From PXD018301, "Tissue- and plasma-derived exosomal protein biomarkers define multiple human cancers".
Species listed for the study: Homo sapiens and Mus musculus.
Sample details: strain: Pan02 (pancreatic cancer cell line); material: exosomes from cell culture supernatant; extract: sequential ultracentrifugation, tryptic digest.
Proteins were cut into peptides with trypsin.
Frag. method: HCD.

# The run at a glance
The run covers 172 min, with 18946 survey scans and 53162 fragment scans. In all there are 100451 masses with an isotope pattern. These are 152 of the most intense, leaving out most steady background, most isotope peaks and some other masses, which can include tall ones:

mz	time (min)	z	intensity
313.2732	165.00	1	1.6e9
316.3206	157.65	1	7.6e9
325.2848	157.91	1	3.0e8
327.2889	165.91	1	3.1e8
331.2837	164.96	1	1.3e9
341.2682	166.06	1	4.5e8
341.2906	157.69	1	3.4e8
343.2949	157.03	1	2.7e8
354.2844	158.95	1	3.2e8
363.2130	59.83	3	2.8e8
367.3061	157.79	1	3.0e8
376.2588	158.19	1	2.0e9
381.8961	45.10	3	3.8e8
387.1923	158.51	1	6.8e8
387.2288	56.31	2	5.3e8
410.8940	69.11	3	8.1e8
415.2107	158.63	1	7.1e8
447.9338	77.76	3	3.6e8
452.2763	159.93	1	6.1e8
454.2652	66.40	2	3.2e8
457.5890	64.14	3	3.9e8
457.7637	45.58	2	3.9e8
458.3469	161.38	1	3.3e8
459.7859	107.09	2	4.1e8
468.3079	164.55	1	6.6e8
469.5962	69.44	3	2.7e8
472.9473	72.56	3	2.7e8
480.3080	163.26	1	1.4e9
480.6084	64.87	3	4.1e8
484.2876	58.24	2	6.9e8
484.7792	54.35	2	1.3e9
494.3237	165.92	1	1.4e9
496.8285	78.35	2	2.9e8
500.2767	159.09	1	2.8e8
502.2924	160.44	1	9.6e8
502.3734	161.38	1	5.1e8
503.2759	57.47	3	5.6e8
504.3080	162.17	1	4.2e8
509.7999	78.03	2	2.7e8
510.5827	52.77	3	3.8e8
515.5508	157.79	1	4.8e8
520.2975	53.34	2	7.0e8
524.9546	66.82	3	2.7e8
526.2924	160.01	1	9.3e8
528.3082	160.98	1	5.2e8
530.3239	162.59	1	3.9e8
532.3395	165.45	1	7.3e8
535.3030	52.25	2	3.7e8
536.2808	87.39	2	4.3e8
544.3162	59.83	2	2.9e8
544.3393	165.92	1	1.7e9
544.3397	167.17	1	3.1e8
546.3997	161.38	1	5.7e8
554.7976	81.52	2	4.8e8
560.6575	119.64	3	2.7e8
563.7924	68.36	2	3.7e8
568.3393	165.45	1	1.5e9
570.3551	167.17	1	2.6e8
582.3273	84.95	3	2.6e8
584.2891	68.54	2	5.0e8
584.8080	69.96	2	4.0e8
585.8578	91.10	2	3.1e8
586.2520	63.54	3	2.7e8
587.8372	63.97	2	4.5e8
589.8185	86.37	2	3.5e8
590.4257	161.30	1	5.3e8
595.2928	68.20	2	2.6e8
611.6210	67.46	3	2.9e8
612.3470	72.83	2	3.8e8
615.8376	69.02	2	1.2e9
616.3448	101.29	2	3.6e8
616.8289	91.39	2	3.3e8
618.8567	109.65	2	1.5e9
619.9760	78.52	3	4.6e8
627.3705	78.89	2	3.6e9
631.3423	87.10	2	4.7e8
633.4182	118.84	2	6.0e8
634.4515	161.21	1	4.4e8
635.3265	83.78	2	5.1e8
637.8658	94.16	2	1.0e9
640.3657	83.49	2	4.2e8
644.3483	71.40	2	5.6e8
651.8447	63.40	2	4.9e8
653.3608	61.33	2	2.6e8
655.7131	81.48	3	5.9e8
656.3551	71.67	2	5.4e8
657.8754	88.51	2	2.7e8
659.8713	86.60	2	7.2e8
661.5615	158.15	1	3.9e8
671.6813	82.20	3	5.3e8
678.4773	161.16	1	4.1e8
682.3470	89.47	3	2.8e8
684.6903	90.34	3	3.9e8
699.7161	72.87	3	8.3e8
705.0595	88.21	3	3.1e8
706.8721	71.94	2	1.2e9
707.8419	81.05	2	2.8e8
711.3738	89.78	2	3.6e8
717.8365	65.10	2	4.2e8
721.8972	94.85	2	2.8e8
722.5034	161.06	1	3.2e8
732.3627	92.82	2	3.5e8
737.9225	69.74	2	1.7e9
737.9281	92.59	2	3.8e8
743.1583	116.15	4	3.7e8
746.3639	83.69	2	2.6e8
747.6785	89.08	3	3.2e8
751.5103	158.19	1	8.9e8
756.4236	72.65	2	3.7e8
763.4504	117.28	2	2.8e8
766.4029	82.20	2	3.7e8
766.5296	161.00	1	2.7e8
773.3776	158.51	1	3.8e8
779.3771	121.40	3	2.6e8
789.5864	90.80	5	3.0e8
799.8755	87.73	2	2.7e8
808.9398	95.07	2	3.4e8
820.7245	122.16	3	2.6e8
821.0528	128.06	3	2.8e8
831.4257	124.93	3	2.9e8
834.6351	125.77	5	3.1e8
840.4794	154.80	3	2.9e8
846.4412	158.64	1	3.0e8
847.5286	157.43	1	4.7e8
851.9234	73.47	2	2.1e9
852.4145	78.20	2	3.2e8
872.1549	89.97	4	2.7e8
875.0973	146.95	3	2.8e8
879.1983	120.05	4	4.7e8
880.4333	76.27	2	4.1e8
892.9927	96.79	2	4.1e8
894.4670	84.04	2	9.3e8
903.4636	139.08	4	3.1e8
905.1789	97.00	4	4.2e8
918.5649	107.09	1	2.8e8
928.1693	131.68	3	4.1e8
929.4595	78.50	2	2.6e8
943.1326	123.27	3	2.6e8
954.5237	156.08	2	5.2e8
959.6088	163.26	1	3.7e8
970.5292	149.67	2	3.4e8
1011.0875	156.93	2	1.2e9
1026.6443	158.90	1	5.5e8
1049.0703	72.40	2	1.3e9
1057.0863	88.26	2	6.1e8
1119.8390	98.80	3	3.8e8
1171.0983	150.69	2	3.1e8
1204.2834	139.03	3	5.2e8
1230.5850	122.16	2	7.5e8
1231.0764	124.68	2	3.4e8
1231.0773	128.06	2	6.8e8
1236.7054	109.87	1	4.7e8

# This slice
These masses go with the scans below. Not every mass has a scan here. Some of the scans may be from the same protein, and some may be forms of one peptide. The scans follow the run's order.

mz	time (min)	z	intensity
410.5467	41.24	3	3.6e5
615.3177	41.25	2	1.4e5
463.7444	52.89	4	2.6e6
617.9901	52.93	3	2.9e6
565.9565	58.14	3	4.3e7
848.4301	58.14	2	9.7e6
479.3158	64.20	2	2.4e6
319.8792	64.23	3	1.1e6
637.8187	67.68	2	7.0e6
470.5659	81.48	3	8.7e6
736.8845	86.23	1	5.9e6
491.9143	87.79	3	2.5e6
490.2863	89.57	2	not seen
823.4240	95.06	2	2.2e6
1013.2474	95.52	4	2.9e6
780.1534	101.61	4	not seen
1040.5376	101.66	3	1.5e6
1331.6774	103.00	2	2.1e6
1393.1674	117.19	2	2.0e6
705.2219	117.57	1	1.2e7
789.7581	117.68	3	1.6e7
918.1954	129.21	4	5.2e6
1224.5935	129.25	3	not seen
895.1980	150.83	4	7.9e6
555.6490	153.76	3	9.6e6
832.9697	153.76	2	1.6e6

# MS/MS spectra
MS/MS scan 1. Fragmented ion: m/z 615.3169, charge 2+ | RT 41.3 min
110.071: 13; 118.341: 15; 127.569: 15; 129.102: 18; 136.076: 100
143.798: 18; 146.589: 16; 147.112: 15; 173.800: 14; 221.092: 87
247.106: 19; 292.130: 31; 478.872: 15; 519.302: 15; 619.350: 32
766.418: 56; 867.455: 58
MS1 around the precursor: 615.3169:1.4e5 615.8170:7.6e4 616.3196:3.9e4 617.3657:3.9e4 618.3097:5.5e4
What each peak is: y1 at 147.11, y5 at 619.35, y6 at 766.42, b2 at 221.09, b3 at 292.13, y1-18 at 129.10, Imm-Y at 136.08
Top hit: YGAATFTRSQK
How sure: firm
Protein: Pregnancy zone protein (Pzp, Q61838)

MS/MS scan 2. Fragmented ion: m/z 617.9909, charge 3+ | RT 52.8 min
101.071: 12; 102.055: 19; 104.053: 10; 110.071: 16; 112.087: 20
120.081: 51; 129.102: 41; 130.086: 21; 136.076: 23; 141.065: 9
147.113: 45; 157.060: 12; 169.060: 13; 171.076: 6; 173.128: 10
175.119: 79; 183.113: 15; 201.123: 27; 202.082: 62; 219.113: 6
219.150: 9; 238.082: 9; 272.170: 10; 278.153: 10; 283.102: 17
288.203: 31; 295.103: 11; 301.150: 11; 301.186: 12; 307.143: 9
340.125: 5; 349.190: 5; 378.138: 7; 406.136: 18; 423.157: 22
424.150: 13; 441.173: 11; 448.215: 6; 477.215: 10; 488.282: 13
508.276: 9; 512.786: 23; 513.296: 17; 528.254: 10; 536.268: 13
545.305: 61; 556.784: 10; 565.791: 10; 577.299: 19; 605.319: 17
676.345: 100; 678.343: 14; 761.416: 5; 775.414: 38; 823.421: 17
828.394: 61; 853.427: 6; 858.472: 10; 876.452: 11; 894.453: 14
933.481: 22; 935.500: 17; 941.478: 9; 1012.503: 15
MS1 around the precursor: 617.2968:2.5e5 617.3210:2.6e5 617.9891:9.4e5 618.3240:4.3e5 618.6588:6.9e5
What each peak is: y1 at 175.12, y8^2+ at 512.79, b2 at 202.08, b3 at 301.15, b7 at 828.39, b8 at 941.48, y4-17 at 605.32, y5-17 at 676.35, y6-17 at 823.42, y7-17 at 894.45, internal-QRQD at 528.25, Imm-Q at 101.07, Imm-R-17 at 112.09, Imm-F at 120.08, Imm-Y at 136.08
Top hit: SNVQRQDIAFAYQRR
How sure: good
Protein: Annexin A2 (Anxa2, P07356)

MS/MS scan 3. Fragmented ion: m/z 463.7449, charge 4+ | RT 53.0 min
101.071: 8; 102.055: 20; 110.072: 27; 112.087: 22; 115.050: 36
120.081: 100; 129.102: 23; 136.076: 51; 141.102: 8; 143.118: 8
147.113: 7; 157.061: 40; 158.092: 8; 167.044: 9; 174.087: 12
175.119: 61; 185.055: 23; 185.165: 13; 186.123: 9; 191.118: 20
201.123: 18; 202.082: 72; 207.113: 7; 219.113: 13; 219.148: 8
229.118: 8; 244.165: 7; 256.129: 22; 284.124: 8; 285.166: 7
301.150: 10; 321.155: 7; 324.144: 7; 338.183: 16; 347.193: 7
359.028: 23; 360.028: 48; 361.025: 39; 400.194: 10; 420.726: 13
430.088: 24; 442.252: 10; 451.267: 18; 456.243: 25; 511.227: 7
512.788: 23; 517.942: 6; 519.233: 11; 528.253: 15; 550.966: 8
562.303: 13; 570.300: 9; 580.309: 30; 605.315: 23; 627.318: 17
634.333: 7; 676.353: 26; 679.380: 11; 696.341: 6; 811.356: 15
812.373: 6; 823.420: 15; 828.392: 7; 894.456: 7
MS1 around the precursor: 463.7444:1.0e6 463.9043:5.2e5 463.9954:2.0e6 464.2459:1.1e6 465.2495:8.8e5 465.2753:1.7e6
Same neutral mass as scan 2, in a different charge state and at about the same time. Recurring here: that scan's b2, b3, b7, y1 and y8^2+.
What each peak is: y1 at 175.12, y5^2+ at 347.19, y6^2+ at 420.73, y7^2+ at 456.24, y8^2+ at 512.79, y9^2+ at 570.30, y10^2+ at 634.33, y12^3+ at 517.94, y13^3+ at 550.97, b2 at 202.08, b3 at 301.15, b7 at 828.39, y1-17 at 158.09, y3-17 at 442.25, y4-17 at 605.32, y5-17 at 676.35, y6-17 at 823.42, y7-17 at 894.46, b2-17 at 185.06, b3-17 at 284.12, b6-17 at 696.34, a2 at 174.09, internal-AF-28 at 191.12, internal-DI-28 at 201.12, internal-AF at 219.11, internal-DI at 229.12, internal-QR at 285.17, internal-RQD at 400.19, internal-QRQD at 528.25, Imm-Q at 101.07, Imm-R-17 at 112.09, Imm-F at 120.08, Imm-Y at 136.08
Top hit: SNVQRQDIAFAYQRR
How sure: firm
Protein: Annexin A2 (Anxa2, P07356)

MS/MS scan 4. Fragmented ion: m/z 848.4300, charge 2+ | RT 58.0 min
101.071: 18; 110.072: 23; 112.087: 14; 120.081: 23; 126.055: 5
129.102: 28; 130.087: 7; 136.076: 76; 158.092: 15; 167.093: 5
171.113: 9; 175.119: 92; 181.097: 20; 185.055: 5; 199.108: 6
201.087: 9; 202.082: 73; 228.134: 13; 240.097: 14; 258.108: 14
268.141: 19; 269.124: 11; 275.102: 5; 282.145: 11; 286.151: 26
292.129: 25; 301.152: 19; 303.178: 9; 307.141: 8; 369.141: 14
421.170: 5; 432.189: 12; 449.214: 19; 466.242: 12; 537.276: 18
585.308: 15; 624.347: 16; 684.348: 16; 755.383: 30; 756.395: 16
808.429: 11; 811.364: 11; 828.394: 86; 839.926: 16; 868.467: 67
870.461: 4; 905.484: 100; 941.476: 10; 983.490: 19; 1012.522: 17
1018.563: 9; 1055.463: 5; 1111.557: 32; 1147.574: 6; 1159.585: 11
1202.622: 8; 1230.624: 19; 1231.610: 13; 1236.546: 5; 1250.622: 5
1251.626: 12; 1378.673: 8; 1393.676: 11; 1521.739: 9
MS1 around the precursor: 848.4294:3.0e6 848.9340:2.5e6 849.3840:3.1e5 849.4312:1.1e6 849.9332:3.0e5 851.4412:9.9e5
Compared with scan 3, this peptide measures about 156.11 Da lighter. Shared peaks include scan 3's b2, b3, b7 and y1.
What each peak is: y1 at 175.12, y2 at 303.18, y3 at 466.24, y4 at 537.28, y5 at 684.35, y6 at 755.38, y7 at 868.47, y8 at 983.49, y9 at 1111.56, b2 at 202.08, b3 at 301.15, b5 at 585.31, b7 at 828.39, b8 at 941.48, b9 at 1012.52, b10 at 1159.59, b11 at 1230.62, b12 at 1393.68, b13 at 1521.74, y1-17 at 158.09, y2-17 at 286.15, y3-17 at 449.21, y10-17 at 1250.62, y11-17 at 1378.67, b2-17 at 185.06, b7-17 at 811.36, a11 at 1202.62, precursor-17^2+ at 839.93, internal-VQ at 228.13, internal-YQ at 292.13, Imm-Q at 101.07, Imm-R-17 at 112.09, Imm-F at 120.08, Imm-Y at 136.08
Top hit: SNVQRQDIAFAYQR
How sure: firm
Protein: Annexin A2 (Anxa2, P07356)

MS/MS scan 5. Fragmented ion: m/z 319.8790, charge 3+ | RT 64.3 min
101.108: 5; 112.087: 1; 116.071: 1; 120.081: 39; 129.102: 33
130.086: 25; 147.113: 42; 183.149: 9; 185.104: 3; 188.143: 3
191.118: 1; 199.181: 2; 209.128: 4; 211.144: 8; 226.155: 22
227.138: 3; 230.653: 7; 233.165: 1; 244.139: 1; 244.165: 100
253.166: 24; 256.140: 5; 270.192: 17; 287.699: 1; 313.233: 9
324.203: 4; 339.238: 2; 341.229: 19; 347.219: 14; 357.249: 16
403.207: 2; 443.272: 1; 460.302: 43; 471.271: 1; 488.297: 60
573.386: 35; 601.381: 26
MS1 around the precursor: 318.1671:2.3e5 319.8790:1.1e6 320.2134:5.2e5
What each peak is: y1 at 147.11, y2 at 244.17, y3 at 357.25, b2 at 270.19, b3 at 341.23, b4 at 488.30, b5 at 601.38, y1-18 at 129.10, y1-17 at 130.09, y2-18 at 226.16, y2-17 at 227.14, y3-18 at 339.24, b2-17 at 253.17, b3-17 at 324.20, b4-17 at 471.27, a3 at 313.23, a4 at 460.30, a5 at 573.39, internal-LP-28 at 183.15, internal-LP at 211.14, Imm-K at 101.11, Imm-R-17 at 112.09, Imm-F at 120.08
Top hit: IRAFILPK
How sure: good
Protein: Protein Niban 2 (Niban2, Q8R1F1)

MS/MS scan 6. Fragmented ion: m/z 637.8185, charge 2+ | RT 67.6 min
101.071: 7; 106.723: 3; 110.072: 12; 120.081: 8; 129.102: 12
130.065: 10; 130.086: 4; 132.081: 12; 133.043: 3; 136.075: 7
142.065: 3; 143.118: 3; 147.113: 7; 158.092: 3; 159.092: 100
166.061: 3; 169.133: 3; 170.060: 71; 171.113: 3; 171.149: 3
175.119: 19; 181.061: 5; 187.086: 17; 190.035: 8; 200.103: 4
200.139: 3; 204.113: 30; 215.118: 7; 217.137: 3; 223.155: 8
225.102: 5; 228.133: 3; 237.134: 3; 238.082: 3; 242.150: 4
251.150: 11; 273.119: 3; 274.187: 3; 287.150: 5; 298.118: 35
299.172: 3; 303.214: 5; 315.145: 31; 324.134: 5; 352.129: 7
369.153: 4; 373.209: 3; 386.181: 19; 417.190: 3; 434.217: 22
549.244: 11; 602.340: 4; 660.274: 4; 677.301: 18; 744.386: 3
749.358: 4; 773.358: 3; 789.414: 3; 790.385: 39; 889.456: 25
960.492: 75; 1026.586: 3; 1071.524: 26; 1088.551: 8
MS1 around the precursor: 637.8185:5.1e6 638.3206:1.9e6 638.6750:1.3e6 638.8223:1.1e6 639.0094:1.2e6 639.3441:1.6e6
What each peak is: y1 at 175.12, y2 at 274.19, y3 at 434.22, y4 at 549.24, y5 at 677.30, y6 at 790.39, y7 at 889.46, y8 at 960.49, y9 at 1088.55, b2 at 315.15, b3 at 386.18, y1-17 at 158.09, y3-17 at 417.19, y5-17 at 660.27, y6-17 at 773.36, y9-17 at 1071.52, b2-17 at 298.12, b3-17 at 369.15, a2 at 287.15, internal-AV-28 at 143.12, internal-AV at 171.11, internal-QA at 200.10, internal-LQ at 242.15, internal-QAV at 299.17, Imm-Q at 101.07, Imm-C(cam) at 133.04, Imm-W at 159.09
Top hit: WQAVLQDC[+57.0215]VR
How sure: firm
Protein: Protein Niban 2 (Niban2, Q8R1F1)

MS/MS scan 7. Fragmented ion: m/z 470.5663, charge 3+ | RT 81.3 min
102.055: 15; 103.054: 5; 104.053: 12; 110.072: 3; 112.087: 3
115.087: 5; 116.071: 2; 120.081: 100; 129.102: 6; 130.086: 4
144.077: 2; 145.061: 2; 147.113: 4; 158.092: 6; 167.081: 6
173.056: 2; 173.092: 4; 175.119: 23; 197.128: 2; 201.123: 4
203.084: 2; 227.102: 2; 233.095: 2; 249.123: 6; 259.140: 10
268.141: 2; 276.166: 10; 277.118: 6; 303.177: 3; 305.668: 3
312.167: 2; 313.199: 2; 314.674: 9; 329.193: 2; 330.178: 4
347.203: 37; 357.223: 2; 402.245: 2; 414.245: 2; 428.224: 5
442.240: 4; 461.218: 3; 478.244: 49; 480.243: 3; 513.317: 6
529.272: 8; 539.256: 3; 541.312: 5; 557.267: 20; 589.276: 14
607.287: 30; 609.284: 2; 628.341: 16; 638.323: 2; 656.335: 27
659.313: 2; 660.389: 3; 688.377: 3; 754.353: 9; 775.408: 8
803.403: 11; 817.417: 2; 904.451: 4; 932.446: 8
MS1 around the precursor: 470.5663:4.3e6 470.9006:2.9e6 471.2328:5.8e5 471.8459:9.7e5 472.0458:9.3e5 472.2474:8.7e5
What each peak is: y1 at 175.12, y2 at 276.17, y3 at 347.20, y4 at 478.24, y5 at 607.29, y6 at 754.35, b2 at 173.06, b4 at 428.22, b5 at 557.27, b6 at 656.34, b7 at 803.40, b8 at 932.45, y1-17 at 158.09, y2-17 at 259.14, y3-18 at 329.19, y3-17 at 330.18, y4-17 at 461.22, y5-18 at 589.28, b5-18 at 539.26, b6-18 at 638.32, b11-18^2+ at 609.28, a2 at 145.06, a5 at 529.27, a6 at 628.34, a7 at 775.41, a8 at 904.45, internal-AT at 173.09, internal-MA at 203.08, internal-FE-28 at 249.12, internal-FE at 277.12, internal-GVR at 313.20, internal-GVRE at 442.24, Imm-E at 102.06, Imm-M at 104.05, Imm-R-17 at 112.09, Imm-F at 120.08
Top hit: DGVREVFEMATR
How sure: firm
Protein: Transforming protein RhoA (Rhoa, Q9QUI0)

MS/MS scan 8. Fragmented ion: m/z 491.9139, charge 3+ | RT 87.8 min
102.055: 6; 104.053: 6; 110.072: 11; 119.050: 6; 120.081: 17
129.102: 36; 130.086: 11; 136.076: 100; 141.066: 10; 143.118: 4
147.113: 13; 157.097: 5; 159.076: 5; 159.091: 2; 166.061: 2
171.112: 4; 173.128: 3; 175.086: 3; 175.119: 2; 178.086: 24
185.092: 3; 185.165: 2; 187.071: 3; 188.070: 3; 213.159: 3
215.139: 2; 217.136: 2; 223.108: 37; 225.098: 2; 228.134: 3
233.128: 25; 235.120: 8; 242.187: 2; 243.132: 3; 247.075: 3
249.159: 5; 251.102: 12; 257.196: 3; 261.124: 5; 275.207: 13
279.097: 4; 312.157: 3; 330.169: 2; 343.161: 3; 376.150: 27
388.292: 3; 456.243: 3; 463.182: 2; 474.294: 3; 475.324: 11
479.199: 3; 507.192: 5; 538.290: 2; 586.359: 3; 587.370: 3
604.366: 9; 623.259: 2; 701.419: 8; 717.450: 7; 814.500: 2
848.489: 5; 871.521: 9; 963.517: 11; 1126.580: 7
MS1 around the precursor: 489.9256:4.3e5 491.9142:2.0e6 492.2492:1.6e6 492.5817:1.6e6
What each peak is: y1 at 147.11, y2 at 275.21, y3 at 388.29, y4 at 475.32, y5 at 604.37, y6 at 717.45, y7 at 848.49, y8 at 963.52, y9 at 1126.58, b2 at 251.10, y1-18 at 129.10, y1-17 at 130.09, y2-18 at 257.20, y5-18 at 586.36, a2 at 223.11, internal-SP-28 at 157.10, internal-SP at 185.09, internal-LE-28 at 215.14, internal-PY-28 at 233.13, internal-IK at 242.19, internal-LE at 243.13, internal-DM at 247.08, internal-PY at 261.12, internal-YD at 279.10, internal-PYD at 376.15, internal-SPYD at 463.18, internal-PYDM at 507.19, Imm-E at 102.06, Imm-M at 104.05, Imm-Y at 136.08
Top hit: YSPYDMLESIKK
How sure: firm
Protein: Annexin A2 (Anxa2, P07356)

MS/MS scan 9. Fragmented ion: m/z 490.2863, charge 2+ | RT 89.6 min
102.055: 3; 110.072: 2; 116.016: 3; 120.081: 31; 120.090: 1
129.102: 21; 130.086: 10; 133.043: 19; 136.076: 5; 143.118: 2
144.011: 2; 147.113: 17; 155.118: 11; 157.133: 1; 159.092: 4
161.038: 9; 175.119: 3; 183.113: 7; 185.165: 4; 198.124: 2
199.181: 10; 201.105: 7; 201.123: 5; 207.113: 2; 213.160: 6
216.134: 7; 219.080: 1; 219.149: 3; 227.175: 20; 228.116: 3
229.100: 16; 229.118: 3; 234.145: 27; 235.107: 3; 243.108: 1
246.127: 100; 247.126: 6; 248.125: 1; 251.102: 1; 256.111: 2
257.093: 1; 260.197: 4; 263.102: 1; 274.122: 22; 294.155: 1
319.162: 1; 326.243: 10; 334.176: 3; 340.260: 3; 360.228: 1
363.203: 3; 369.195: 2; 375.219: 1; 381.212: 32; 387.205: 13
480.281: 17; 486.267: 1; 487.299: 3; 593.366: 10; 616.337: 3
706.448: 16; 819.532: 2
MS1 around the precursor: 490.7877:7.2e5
What each peak is: y1 at 147.11, y2 at 234.15, y3 at 381.21, y4 at 480.28, y5 at 593.37, y6 at 706.45, y7 at 819.53, b2 at 274.12, b3 at 387.21, y1-18 at 129.10, y1-17 at 130.09, y2-18 at 216.13, y3-18 at 363.20, b2-18 at 256.11, b3-18 at 369.20, a1 at 133.04, a2 at 246.13, internal-IV-28 at 185.17, internal-LL-28 at 199.18, internal-FS-28 at 207.11, internal-IV at 213.16, internal-LL at 227.18, internal-FS at 235.11, internal-LIV at 326.24, internal-VFS at 334.18, internal-LLI at 340.26, internal-IVF at 360.23, Imm-F at 120.08
Top hit: C[+57.0215]LLIVFSK
How sure: firm
Protein: Transforming protein RhoA (Rhoa, Q9QUI0) (or a close relative)

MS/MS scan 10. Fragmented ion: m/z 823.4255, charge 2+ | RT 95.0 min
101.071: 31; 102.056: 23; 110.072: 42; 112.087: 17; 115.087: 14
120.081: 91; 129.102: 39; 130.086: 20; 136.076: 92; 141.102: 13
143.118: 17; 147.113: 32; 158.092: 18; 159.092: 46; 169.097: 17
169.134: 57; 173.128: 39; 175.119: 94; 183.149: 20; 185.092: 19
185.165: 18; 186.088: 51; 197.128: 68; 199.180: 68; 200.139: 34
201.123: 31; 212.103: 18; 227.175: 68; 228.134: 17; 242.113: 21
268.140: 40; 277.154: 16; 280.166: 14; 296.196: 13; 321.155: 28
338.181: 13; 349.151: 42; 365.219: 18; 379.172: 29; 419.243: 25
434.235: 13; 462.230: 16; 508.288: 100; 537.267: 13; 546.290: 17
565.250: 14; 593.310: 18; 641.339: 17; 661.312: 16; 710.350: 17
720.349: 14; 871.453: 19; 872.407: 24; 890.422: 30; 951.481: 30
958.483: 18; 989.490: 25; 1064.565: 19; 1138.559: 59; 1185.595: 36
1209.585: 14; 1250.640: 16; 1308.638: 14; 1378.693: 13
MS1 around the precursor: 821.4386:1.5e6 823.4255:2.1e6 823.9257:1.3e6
What each peak is: y1 at 175.12, y2 at 338.18, y4 at 508.29, y6 at 710.35, y8 at 951.48, y9 at 1064.57, y10 at 1250.64, y11 at 1378.69, b2 at 268.14, b9 at 1138.56, b10 at 1209.59, y1-17 at 158.09, y2-17 at 321.16, b3-17 at 379.17, b4-17 at 565.25, Imm-Q at 101.07, Imm-R-17 at 112.09, Imm-Y at 136.08, Imm-W at 159.09
Top hit: [-17.0265]-QRQWIQISDAVYR
How sure: firm
Protein: Protein Niban 2 (Niban2, Q8R1F1)

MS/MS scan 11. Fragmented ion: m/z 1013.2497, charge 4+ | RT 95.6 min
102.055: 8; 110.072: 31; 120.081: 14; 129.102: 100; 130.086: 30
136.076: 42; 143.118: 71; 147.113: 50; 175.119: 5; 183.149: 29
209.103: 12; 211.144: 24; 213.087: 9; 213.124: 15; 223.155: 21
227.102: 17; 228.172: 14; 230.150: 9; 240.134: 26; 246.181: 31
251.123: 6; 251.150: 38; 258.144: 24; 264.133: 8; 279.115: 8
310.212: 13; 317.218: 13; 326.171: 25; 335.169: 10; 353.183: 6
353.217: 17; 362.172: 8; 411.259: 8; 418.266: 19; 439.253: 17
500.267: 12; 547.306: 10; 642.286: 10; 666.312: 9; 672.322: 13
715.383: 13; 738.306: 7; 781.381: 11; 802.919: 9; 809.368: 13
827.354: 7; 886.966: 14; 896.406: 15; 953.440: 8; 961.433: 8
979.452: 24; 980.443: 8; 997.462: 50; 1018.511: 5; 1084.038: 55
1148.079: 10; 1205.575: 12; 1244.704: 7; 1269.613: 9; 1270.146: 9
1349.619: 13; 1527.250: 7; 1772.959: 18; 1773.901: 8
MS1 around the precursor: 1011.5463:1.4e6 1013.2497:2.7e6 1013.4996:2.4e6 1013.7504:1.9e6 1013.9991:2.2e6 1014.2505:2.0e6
What each peak is: y1 at 147.11, y2 at 246.18, y3 at 317.22, y4 at 418.27, y5 at 547.31, y13^2+ at 715.38, y19^2+ at 1084.04, y20^2+ at 1148.08, y28^2+ at 1527.25, y28^3+ at 1018.51, b2 at 258.14, b4 at 500.27, b6 at 672.32, b7 at 809.37, b8 at 896.41, b9 at 997.46, b13 at 1349.62, y1-18 at 129.10, y1-17 at 130.09, y2-18 at 228.17, b2-18 at 240.13, b3-18 at 353.22, b9-18 at 979.45, b13-18^2+ at 666.31, a1 at 143.12, a2 at 230.15, a7 at 781.38, internal-PPSA at 353.18, internal-PYT at 362.17, internal-PYTNFD at 738.31, Imm-E at 102.06, Imm-H at 110.07, Imm-F at 120.08, Imm-Y at 136.08
Top hit: [+57.0215]-LSLEGDHSTPPSAYGSVKPYTNFDAERDALNIETAVK
How sure: tentative
Protein: Annexin A2 (Anxa2, P07356), if the peptide is right

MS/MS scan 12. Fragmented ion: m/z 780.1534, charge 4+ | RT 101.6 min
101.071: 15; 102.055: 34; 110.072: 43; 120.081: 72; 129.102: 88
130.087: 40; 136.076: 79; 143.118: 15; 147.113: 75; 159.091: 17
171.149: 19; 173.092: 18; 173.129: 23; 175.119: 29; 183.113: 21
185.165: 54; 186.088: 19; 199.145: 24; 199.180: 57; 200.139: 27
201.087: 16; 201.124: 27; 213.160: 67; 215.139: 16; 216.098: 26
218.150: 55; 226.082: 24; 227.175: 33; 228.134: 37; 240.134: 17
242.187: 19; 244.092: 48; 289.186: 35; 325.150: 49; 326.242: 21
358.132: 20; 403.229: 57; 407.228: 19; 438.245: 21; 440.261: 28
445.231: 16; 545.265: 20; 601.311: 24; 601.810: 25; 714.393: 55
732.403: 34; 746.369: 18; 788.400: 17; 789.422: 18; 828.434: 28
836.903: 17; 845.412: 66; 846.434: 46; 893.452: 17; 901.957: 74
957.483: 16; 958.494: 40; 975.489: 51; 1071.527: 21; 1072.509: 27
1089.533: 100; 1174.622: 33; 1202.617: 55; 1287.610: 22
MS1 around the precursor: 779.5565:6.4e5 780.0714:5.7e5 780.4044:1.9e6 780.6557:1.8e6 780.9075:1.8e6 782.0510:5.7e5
What each peak is: y1 at 147.11, y2 at 218.15, y3 at 289.19, y4 at 403.23, y7 at 789.42, y14^2+ at 788.40, y15^2+ at 845.41, y16^2+ at 901.96, y17^2+ at 958.49, b2 at 201.09, b6 at 732.40, b8 at 975.49, b9 at 1089.53, b9^2+ at 545.27, b10 at 1202.62, b10^2+ at 601.81, y1-18 at 129.10, y1-17 at 130.09, y2-18 at 200.14, y2-17 at 201.12, y15-17^2+ at 836.90, y16-17^2+ at 893.45, b4-18 at 438.25, b5-18 at 601.31, b6-18 at 714.39, b7-18 at 828.43, b8-18 at 957.48, b9-18 at 1071.53, b9-17 at 1072.51, a1 at 102.06, a2 at 173.09, a10 at 1174.62, internal-NA at 186.09, internal-LI-28 at 199.18, internal-NT at 216.10, internal-NE-18 at 226.08, internal-LI at 227.18, internal-IN at 228.13, internal-NE at 244.09, internal-NEN at 358.13, Imm-Y at 136.08
Top hit: EAVRYINENLIINTDELGRDC[+57.0215]LINAAK
How sure: firm
Protein: T-complex protein 1 subunit alpha (Tcp1, P11983)

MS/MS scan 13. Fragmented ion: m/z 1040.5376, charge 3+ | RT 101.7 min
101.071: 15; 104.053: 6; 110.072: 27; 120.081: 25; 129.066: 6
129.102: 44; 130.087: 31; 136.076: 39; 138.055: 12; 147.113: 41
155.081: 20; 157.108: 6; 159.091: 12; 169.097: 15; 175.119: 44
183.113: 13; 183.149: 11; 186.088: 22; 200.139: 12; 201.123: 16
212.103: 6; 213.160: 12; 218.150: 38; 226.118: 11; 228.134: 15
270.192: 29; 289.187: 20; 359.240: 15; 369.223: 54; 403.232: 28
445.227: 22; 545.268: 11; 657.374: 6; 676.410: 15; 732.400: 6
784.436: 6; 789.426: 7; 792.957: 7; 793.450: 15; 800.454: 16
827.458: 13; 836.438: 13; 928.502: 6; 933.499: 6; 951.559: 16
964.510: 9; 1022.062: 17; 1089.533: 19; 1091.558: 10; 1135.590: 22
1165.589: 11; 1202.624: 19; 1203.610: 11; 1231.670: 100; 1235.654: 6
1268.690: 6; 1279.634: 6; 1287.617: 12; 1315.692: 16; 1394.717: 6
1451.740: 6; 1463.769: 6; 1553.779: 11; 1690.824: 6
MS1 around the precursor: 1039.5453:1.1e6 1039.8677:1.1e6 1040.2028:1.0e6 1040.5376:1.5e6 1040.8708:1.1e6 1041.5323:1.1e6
What each peak is: y1 at 147.11, y2 at 218.15, y3 at 289.19, y4 at 403.23, y7 at 789.43, b6 at 732.40, b9 at 1089.53, b9^2+ at 545.27, b10 at 1202.62, b11 at 1315.69, y1-18 at 129.10, y1-17 at 130.09, y2-18 at 200.14, y2-17 at 201.12, Imm-Y at 136.08
Top hit: EAVRYINENLIINTDELGRDC[+57.0215]LINAAK as its M+2 isotope
How sure: tentative
Not ruled out: EAVRYINENLIIN[+0.9840]TDELGRDC[+57.0215]LINAAK as its M+1 isotope (speculative)
Deamidation and a 13C precursor both add about 1 Da.
Protein: T-complex protein 1 subunit alpha (Tcp1, P11983)

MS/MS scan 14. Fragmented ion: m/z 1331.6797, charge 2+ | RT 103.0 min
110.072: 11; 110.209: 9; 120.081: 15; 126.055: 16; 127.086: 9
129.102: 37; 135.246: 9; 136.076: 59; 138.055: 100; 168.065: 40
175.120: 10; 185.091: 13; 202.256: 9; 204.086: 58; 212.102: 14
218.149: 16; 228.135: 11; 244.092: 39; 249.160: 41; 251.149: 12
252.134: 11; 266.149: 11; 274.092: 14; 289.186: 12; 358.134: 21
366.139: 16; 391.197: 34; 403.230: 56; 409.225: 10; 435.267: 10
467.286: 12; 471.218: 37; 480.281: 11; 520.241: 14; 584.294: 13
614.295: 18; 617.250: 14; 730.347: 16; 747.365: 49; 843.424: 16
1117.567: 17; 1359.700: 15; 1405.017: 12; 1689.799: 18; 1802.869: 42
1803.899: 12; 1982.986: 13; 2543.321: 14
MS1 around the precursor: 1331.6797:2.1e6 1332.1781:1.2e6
Against scan 12, the neutral mass is about 455.24 Da lighter. Shared peaks include scan 12's y2, y3 and y4. Shifted by that mass: scan 12's b8 to 520.24 (b4 here), b10 to 747.37 (b6 here).
What each peak is: y2 at 218.15, y3 at 289.19, y4 at 403.23, y10 at 1117.57, y12 at 1359.70, y15 at 1689.80, b3 at 391.20, b4 at 520.24, b6 at 747.37, y1-18 at 129.10, b5-17 at 617.25, b6-17 at 730.35, b7-17 at 843.42, a2 at 249.16, internal-NEN at 358.13, internal-INEN at 471.22, Imm-Y at 136.08
Top hit: YINENLIINTDELGRDC[+57.0215]LINAAK
How sure: good
Protein: T-complex protein 1 subunit alpha (Tcp1, P11983)

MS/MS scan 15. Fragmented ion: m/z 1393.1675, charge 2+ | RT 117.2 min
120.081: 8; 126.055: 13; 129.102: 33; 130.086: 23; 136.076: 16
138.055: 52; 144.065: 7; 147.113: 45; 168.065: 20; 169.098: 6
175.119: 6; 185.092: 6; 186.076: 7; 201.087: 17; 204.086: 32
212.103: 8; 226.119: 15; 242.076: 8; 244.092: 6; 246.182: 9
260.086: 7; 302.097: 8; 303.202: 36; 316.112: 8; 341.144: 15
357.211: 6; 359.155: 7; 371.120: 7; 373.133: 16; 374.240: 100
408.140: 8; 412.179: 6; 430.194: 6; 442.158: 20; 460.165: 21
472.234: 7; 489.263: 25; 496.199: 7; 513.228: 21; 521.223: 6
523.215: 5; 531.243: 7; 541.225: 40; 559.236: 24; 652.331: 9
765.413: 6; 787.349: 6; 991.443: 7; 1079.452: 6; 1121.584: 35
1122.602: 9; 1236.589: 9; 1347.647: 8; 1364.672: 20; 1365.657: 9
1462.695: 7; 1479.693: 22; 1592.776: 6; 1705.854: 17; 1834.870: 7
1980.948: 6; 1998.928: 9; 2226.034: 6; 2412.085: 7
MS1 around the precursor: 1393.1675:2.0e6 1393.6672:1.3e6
What each peak is: y1 at 147.11, y2 at 246.18, y3 at 303.20, y4 at 374.24, y5 at 489.26, y6 at 652.33, y7 at 765.41, y10 at 1121.58, y12 at 1364.67, y13 at 1479.69, y14 at 1592.78, y15 at 1705.85, b2 at 201.09, b3 at 316.11, b4 at 373.13, b5 at 460.17, b6 at 559.24, b8 at 787.35, b10 at 1079.45, y1-18 at 129.10, y1-17 at 130.09, y4-17 at 357.21, y5-17 at 472.23, y12-17 at 1347.65, y13-17 at 1462.70, y17-17 at 1980.95, b5-18 at 442.16, b6-18 at 541.23, internal-DGS-18 at 242.08, internal-DQ at 244.09, internal-DGS at 260.09, internal-EDG at 302.10, internal-DGSV at 359.16, internal-DYE at 408.14, internal-IDYE at 521.22, Imm-Y at 136.08
Top hit: AEDGSVIDYELIDQDARELYDAGVK as its M+1 isotope
How sure: firm
Protein: Annexin A2 (Anxa2, P07356)

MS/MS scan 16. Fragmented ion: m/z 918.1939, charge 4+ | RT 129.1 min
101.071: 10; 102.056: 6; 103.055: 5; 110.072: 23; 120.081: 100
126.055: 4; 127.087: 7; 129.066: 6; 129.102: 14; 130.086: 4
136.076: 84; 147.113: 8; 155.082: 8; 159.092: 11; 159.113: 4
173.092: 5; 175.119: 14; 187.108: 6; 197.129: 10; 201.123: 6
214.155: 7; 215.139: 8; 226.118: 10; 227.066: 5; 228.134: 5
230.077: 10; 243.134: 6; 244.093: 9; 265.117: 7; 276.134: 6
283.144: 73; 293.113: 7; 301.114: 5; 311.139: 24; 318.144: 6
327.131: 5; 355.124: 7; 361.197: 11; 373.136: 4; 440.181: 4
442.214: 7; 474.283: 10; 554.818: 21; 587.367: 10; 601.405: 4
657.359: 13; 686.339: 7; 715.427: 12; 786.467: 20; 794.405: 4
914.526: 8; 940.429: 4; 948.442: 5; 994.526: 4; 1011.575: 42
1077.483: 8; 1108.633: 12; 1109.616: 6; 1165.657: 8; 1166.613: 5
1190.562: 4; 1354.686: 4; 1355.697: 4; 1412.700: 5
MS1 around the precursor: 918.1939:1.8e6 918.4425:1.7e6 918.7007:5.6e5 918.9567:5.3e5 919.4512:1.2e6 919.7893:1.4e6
What each peak is: y1 at 175.12, y2 at 361.20, y3 at 474.28, y4 at 587.37, y5 at 715.43, y6 at 786.47, y7 at 914.53, y8 at 1011.58, y9 at 1108.63, y9^2+ at 554.82, y10 at 1165.66, y17^2+ at 994.53, b2 at 311.14, b3 at 440.18, a2 at 283.14, internal-GP-28 at 127.09, internal-GP at 155.08, internal-VS-28 at 159.11, internal-VS at 187.11, internal-SL at 201.12, internal-EI-28 at 215.14, internal-PQ at 226.12, internal-EI at 243.13, internal-DQ at 244.09, internal-YE-28 at 265.12, internal-YE at 293.11, internal-EDQ-18 at 355.12, internal-EDQ at 373.14, Imm-Q at 101.07, Imm-E at 102.06, Imm-H at 110.07, Imm-F at 120.08, Imm-Y at 136.08, Imm-W at 159.09
Top hit: FYEDQYGVSLFNSMRHEIEGTGPPQAQLLWR as its M+1 isotope
How sure: fair
Not ruled out: FYEDQYGVSLFN[+0.9840]SMRHEIEGTGPPQAQLLWR (speculative)
Deamidation and a 13C precursor both add about 1 Da.
Protein: Protein Niban 2 (Niban2, Q8R1F1)

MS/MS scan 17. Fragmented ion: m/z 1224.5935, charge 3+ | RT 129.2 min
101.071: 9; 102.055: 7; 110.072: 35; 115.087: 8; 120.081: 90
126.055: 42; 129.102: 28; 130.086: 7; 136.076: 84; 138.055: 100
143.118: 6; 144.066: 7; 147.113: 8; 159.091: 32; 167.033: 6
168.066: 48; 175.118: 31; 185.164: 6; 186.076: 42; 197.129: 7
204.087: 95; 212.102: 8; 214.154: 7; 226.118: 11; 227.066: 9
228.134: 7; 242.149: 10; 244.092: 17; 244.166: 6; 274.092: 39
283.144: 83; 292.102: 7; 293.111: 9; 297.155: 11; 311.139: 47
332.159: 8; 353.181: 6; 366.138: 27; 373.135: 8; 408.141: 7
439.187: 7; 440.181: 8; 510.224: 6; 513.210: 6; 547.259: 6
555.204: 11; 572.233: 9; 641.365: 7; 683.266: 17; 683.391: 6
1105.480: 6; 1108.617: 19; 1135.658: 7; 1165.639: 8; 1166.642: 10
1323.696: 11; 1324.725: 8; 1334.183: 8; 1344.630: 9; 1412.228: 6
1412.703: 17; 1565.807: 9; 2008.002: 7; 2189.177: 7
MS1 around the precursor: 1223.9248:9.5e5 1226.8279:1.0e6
What each peak is: y1 at 175.12, y9 at 1108.62, y10 at 1165.64, y12 at 1323.70, y23^2+ at 1334.18, y25^2+ at 1412.23, b2 at 311.14, b3 at 440.18, b4 at 555.20, b5 at 683.27, a2 at 283.14, internal-PQA at 297.16, internal-TGPP at 353.18, internal-EDQ at 373.14, internal-YED at 408.14, Imm-Q at 101.07, Imm-E at 102.06, Imm-H at 110.07, Imm-F at 120.08, Imm-Y at 136.08, Imm-W at 159.09, y10 iso1 at 1166.64
Top hit: FYEDQYGVSLFNSMRHEIEGTGPPQAQLLWR as its M+3 isotope
How sure: good
Protein: Protein Niban 2 (Niban2, Q8R1F1)

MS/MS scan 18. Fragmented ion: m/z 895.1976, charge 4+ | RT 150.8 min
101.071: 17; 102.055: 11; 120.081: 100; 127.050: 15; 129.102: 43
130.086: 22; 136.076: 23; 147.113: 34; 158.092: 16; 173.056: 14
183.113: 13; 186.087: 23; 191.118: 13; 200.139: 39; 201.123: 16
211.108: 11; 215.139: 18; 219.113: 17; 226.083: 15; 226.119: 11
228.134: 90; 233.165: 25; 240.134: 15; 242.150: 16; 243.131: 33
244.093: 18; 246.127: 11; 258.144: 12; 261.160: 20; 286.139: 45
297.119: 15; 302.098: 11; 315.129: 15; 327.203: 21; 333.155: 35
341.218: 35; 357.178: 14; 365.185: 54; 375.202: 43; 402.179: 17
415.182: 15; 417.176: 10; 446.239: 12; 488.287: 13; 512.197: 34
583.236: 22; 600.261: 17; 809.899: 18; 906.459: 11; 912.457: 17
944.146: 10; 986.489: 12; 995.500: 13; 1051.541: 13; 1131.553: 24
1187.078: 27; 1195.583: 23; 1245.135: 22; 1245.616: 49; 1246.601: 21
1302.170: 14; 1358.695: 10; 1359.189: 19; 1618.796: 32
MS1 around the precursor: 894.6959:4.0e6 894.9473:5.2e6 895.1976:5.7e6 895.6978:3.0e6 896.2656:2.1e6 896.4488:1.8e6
What each peak is: y1 at 147.11, y3 at 365.19, y7 at 912.46, y13 at 1618.80, y13^2+ at 809.90, y17^2+ at 1051.54, y18^2+ at 1131.55, y19^2+ at 1195.58, b2 at 173.06, b3 at 286.14, b4 at 415.18, b6 at 600.26, y1-18 at 129.10, y1-17 at 130.09, y16-17^2+ at 986.49, y19-17^2+ at 1187.08, b5-17 at 512.20, b6-17 at 583.24, a3 at 258.14, internal-NA-28 at 158.09, internal-NA at 186.09, internal-AF-28 at 191.12, internal-LN-28 at 200.14, internal-LE-28 at 215.14, internal-AF at 219.11, internal-EN-18 at 226.08, internal-LN at 228.13, internal-FL-28 at 233.17, internal-IQ at 242.15, internal-LE at 243.13, internal-EN at 244.09, internal-FL at 261.16, internal-ENA-18 at 297.12, internal-ENA at 315.13, internal-NLV at 327.20, internal-NAF at 333.16, internal-LNL at 341.22, internal-LEN at 357.18, internal-FLN at 375.20, internal-QC[+57.0215]I at 402.18, internal-NAFL at 446.24, internal-FLNL at 488.29, Imm-Q at 101.07, Imm-E at 102.06, Imm-F at 120.08, Imm-Y at 136.08
Top hit: GDLENAFLNLVQC[+57.0215]IQNKPLYFADRLYDSMK as its M+2 isotope
How sure: good
Protein: Annexin A2 (Anxa2, P07356)

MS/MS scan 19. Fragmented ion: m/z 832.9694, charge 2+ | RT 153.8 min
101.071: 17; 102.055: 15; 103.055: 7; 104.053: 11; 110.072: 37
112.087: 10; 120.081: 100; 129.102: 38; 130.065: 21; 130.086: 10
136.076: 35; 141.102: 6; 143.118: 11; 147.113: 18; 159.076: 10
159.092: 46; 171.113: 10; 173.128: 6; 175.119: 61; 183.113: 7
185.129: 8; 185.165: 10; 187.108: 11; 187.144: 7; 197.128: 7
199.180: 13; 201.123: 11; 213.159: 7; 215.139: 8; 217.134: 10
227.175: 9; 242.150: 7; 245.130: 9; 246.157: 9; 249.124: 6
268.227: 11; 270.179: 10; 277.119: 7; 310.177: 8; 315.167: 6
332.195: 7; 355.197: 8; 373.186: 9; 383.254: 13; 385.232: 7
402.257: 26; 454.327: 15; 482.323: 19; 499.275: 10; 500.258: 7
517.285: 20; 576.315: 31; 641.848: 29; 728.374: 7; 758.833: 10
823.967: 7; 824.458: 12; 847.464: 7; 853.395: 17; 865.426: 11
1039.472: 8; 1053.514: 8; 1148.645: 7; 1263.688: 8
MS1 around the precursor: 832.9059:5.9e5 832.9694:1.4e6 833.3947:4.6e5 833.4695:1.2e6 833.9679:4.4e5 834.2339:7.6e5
What each peak is: y1 at 175.12, y3 at 402.26, y4 at 517.29, y11^2+ at 641.85, b1 at 268.23, b2 at 383.25, b3 at 482.32, b10 at 1263.69, y3-17 at 385.23, y4-18 at 499.28, y4-17 at 500.26, y6-17 at 728.37, y7-17 at 865.43, y9-17 at 1053.51, a3 at 454.33, precursor-18^2+ at 823.97, precursor-17^2+ at 824.46, Imm-H at 110.07, Imm-R-17 at 112.09
Top hit: [+210.1984]-GDVLSTHLDDARR
How sure: good
Protein: Protein Niban 2 (Niban2, Q8R1F1)

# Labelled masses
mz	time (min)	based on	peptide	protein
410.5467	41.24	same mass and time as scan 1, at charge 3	YGAATFTRSQK	Pzp
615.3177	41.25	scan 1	YGAATFTRSQK	Pzp
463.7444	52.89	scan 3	SNVQRQDIAFAYQRR	Anxa2
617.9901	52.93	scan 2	SNVQRQDIAFAYQRR	Anxa2
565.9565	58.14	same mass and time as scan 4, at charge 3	SNVQRQDIAFAYQR	Anxa2
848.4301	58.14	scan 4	SNVQRQDIAFAYQR	Anxa2
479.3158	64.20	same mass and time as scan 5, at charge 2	IRAFILPK	Niban2
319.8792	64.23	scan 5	IRAFILPK	Niban2
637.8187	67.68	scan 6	WQAVLQDC[+57.0215]VR	Niban2
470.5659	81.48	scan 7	DGVREVFEMATR	Rhoa
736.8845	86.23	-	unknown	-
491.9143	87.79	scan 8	YSPYDMLESIKK	Anxa2
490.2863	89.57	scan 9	C[+57.0215]LLIVFSK	Rhoa (or a close relative)
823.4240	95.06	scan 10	[-17.0265]-QRQWIQISDAVYR	Niban2
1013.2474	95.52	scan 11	[+57.0215]-LSLEGDHSTPPSAYGSVKPYTNFDAERDALNIETAVK (only a guess)	Anxa2, if the peptide is right
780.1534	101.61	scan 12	EAVRYINENLIINTDELGRDC[+57.0215]LINAAK	Tcp1
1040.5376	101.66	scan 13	EAVRYINENLIINTDELGRDC[+57.0215]LINAAK as its M+2 isotope (uncertain)	Tcp1
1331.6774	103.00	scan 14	YINENLIINTDELGRDC[+57.0215]LINAAK	Tcp1
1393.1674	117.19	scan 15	AEDGSVIDYELIDQDARELYDAGVK as its M+1 isotope	Anxa2
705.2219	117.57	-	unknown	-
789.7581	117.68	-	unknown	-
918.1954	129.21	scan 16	FYEDQYGVSLFNSMRHEIEGTGPPQAQLLWR as its M+1 isotope (uncertain)	Niban2
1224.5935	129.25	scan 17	FYEDQYGVSLFNSMRHEIEGTGPPQAQLLWR as its M+3 isotope	Niban2
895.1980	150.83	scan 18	GDLENAFLNLVQC[+57.0215]IQNKPLYFADRLYDSMK as its M+2 isotope	Anxa2
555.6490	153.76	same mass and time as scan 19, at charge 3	[+210.1984]-GDVLSTHLDDARR	Niban2
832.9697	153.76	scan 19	[+210.1984]-GDVLSTHLDDARR	Niban2

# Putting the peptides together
- Scans 2, 3, 4, 8, 15 and 18: 5 peptides of Annexin A2 (Anxa2, P07356). These scans cover residues 64-78, 180-204, 235-246 and 250-279 of its 339 residues. Scan 11 may belong here too.
- Scans 5, 6, 10, 16, 17 and 19: 5 peptides of Protein Niban 2 (Niban2, Q8R1F1). These scans cover residues 2-14, 31-61, 183-192, 265-277 and 323-330 of its 749 residues.
- Scans 7 and 9: 2 peptides of Transforming protein RhoA (Rhoa, Q9QUI0). These scans cover residues 20-27 and 165-176 of its 193 residues. 1 of the peptides could also come from a close relative.
- Scans 12, 13 and 14: 2 peptides of T-complex protein 1 subunit alpha (Tcp1, P11983). These scans cover residues 127-153 of its 556 residues.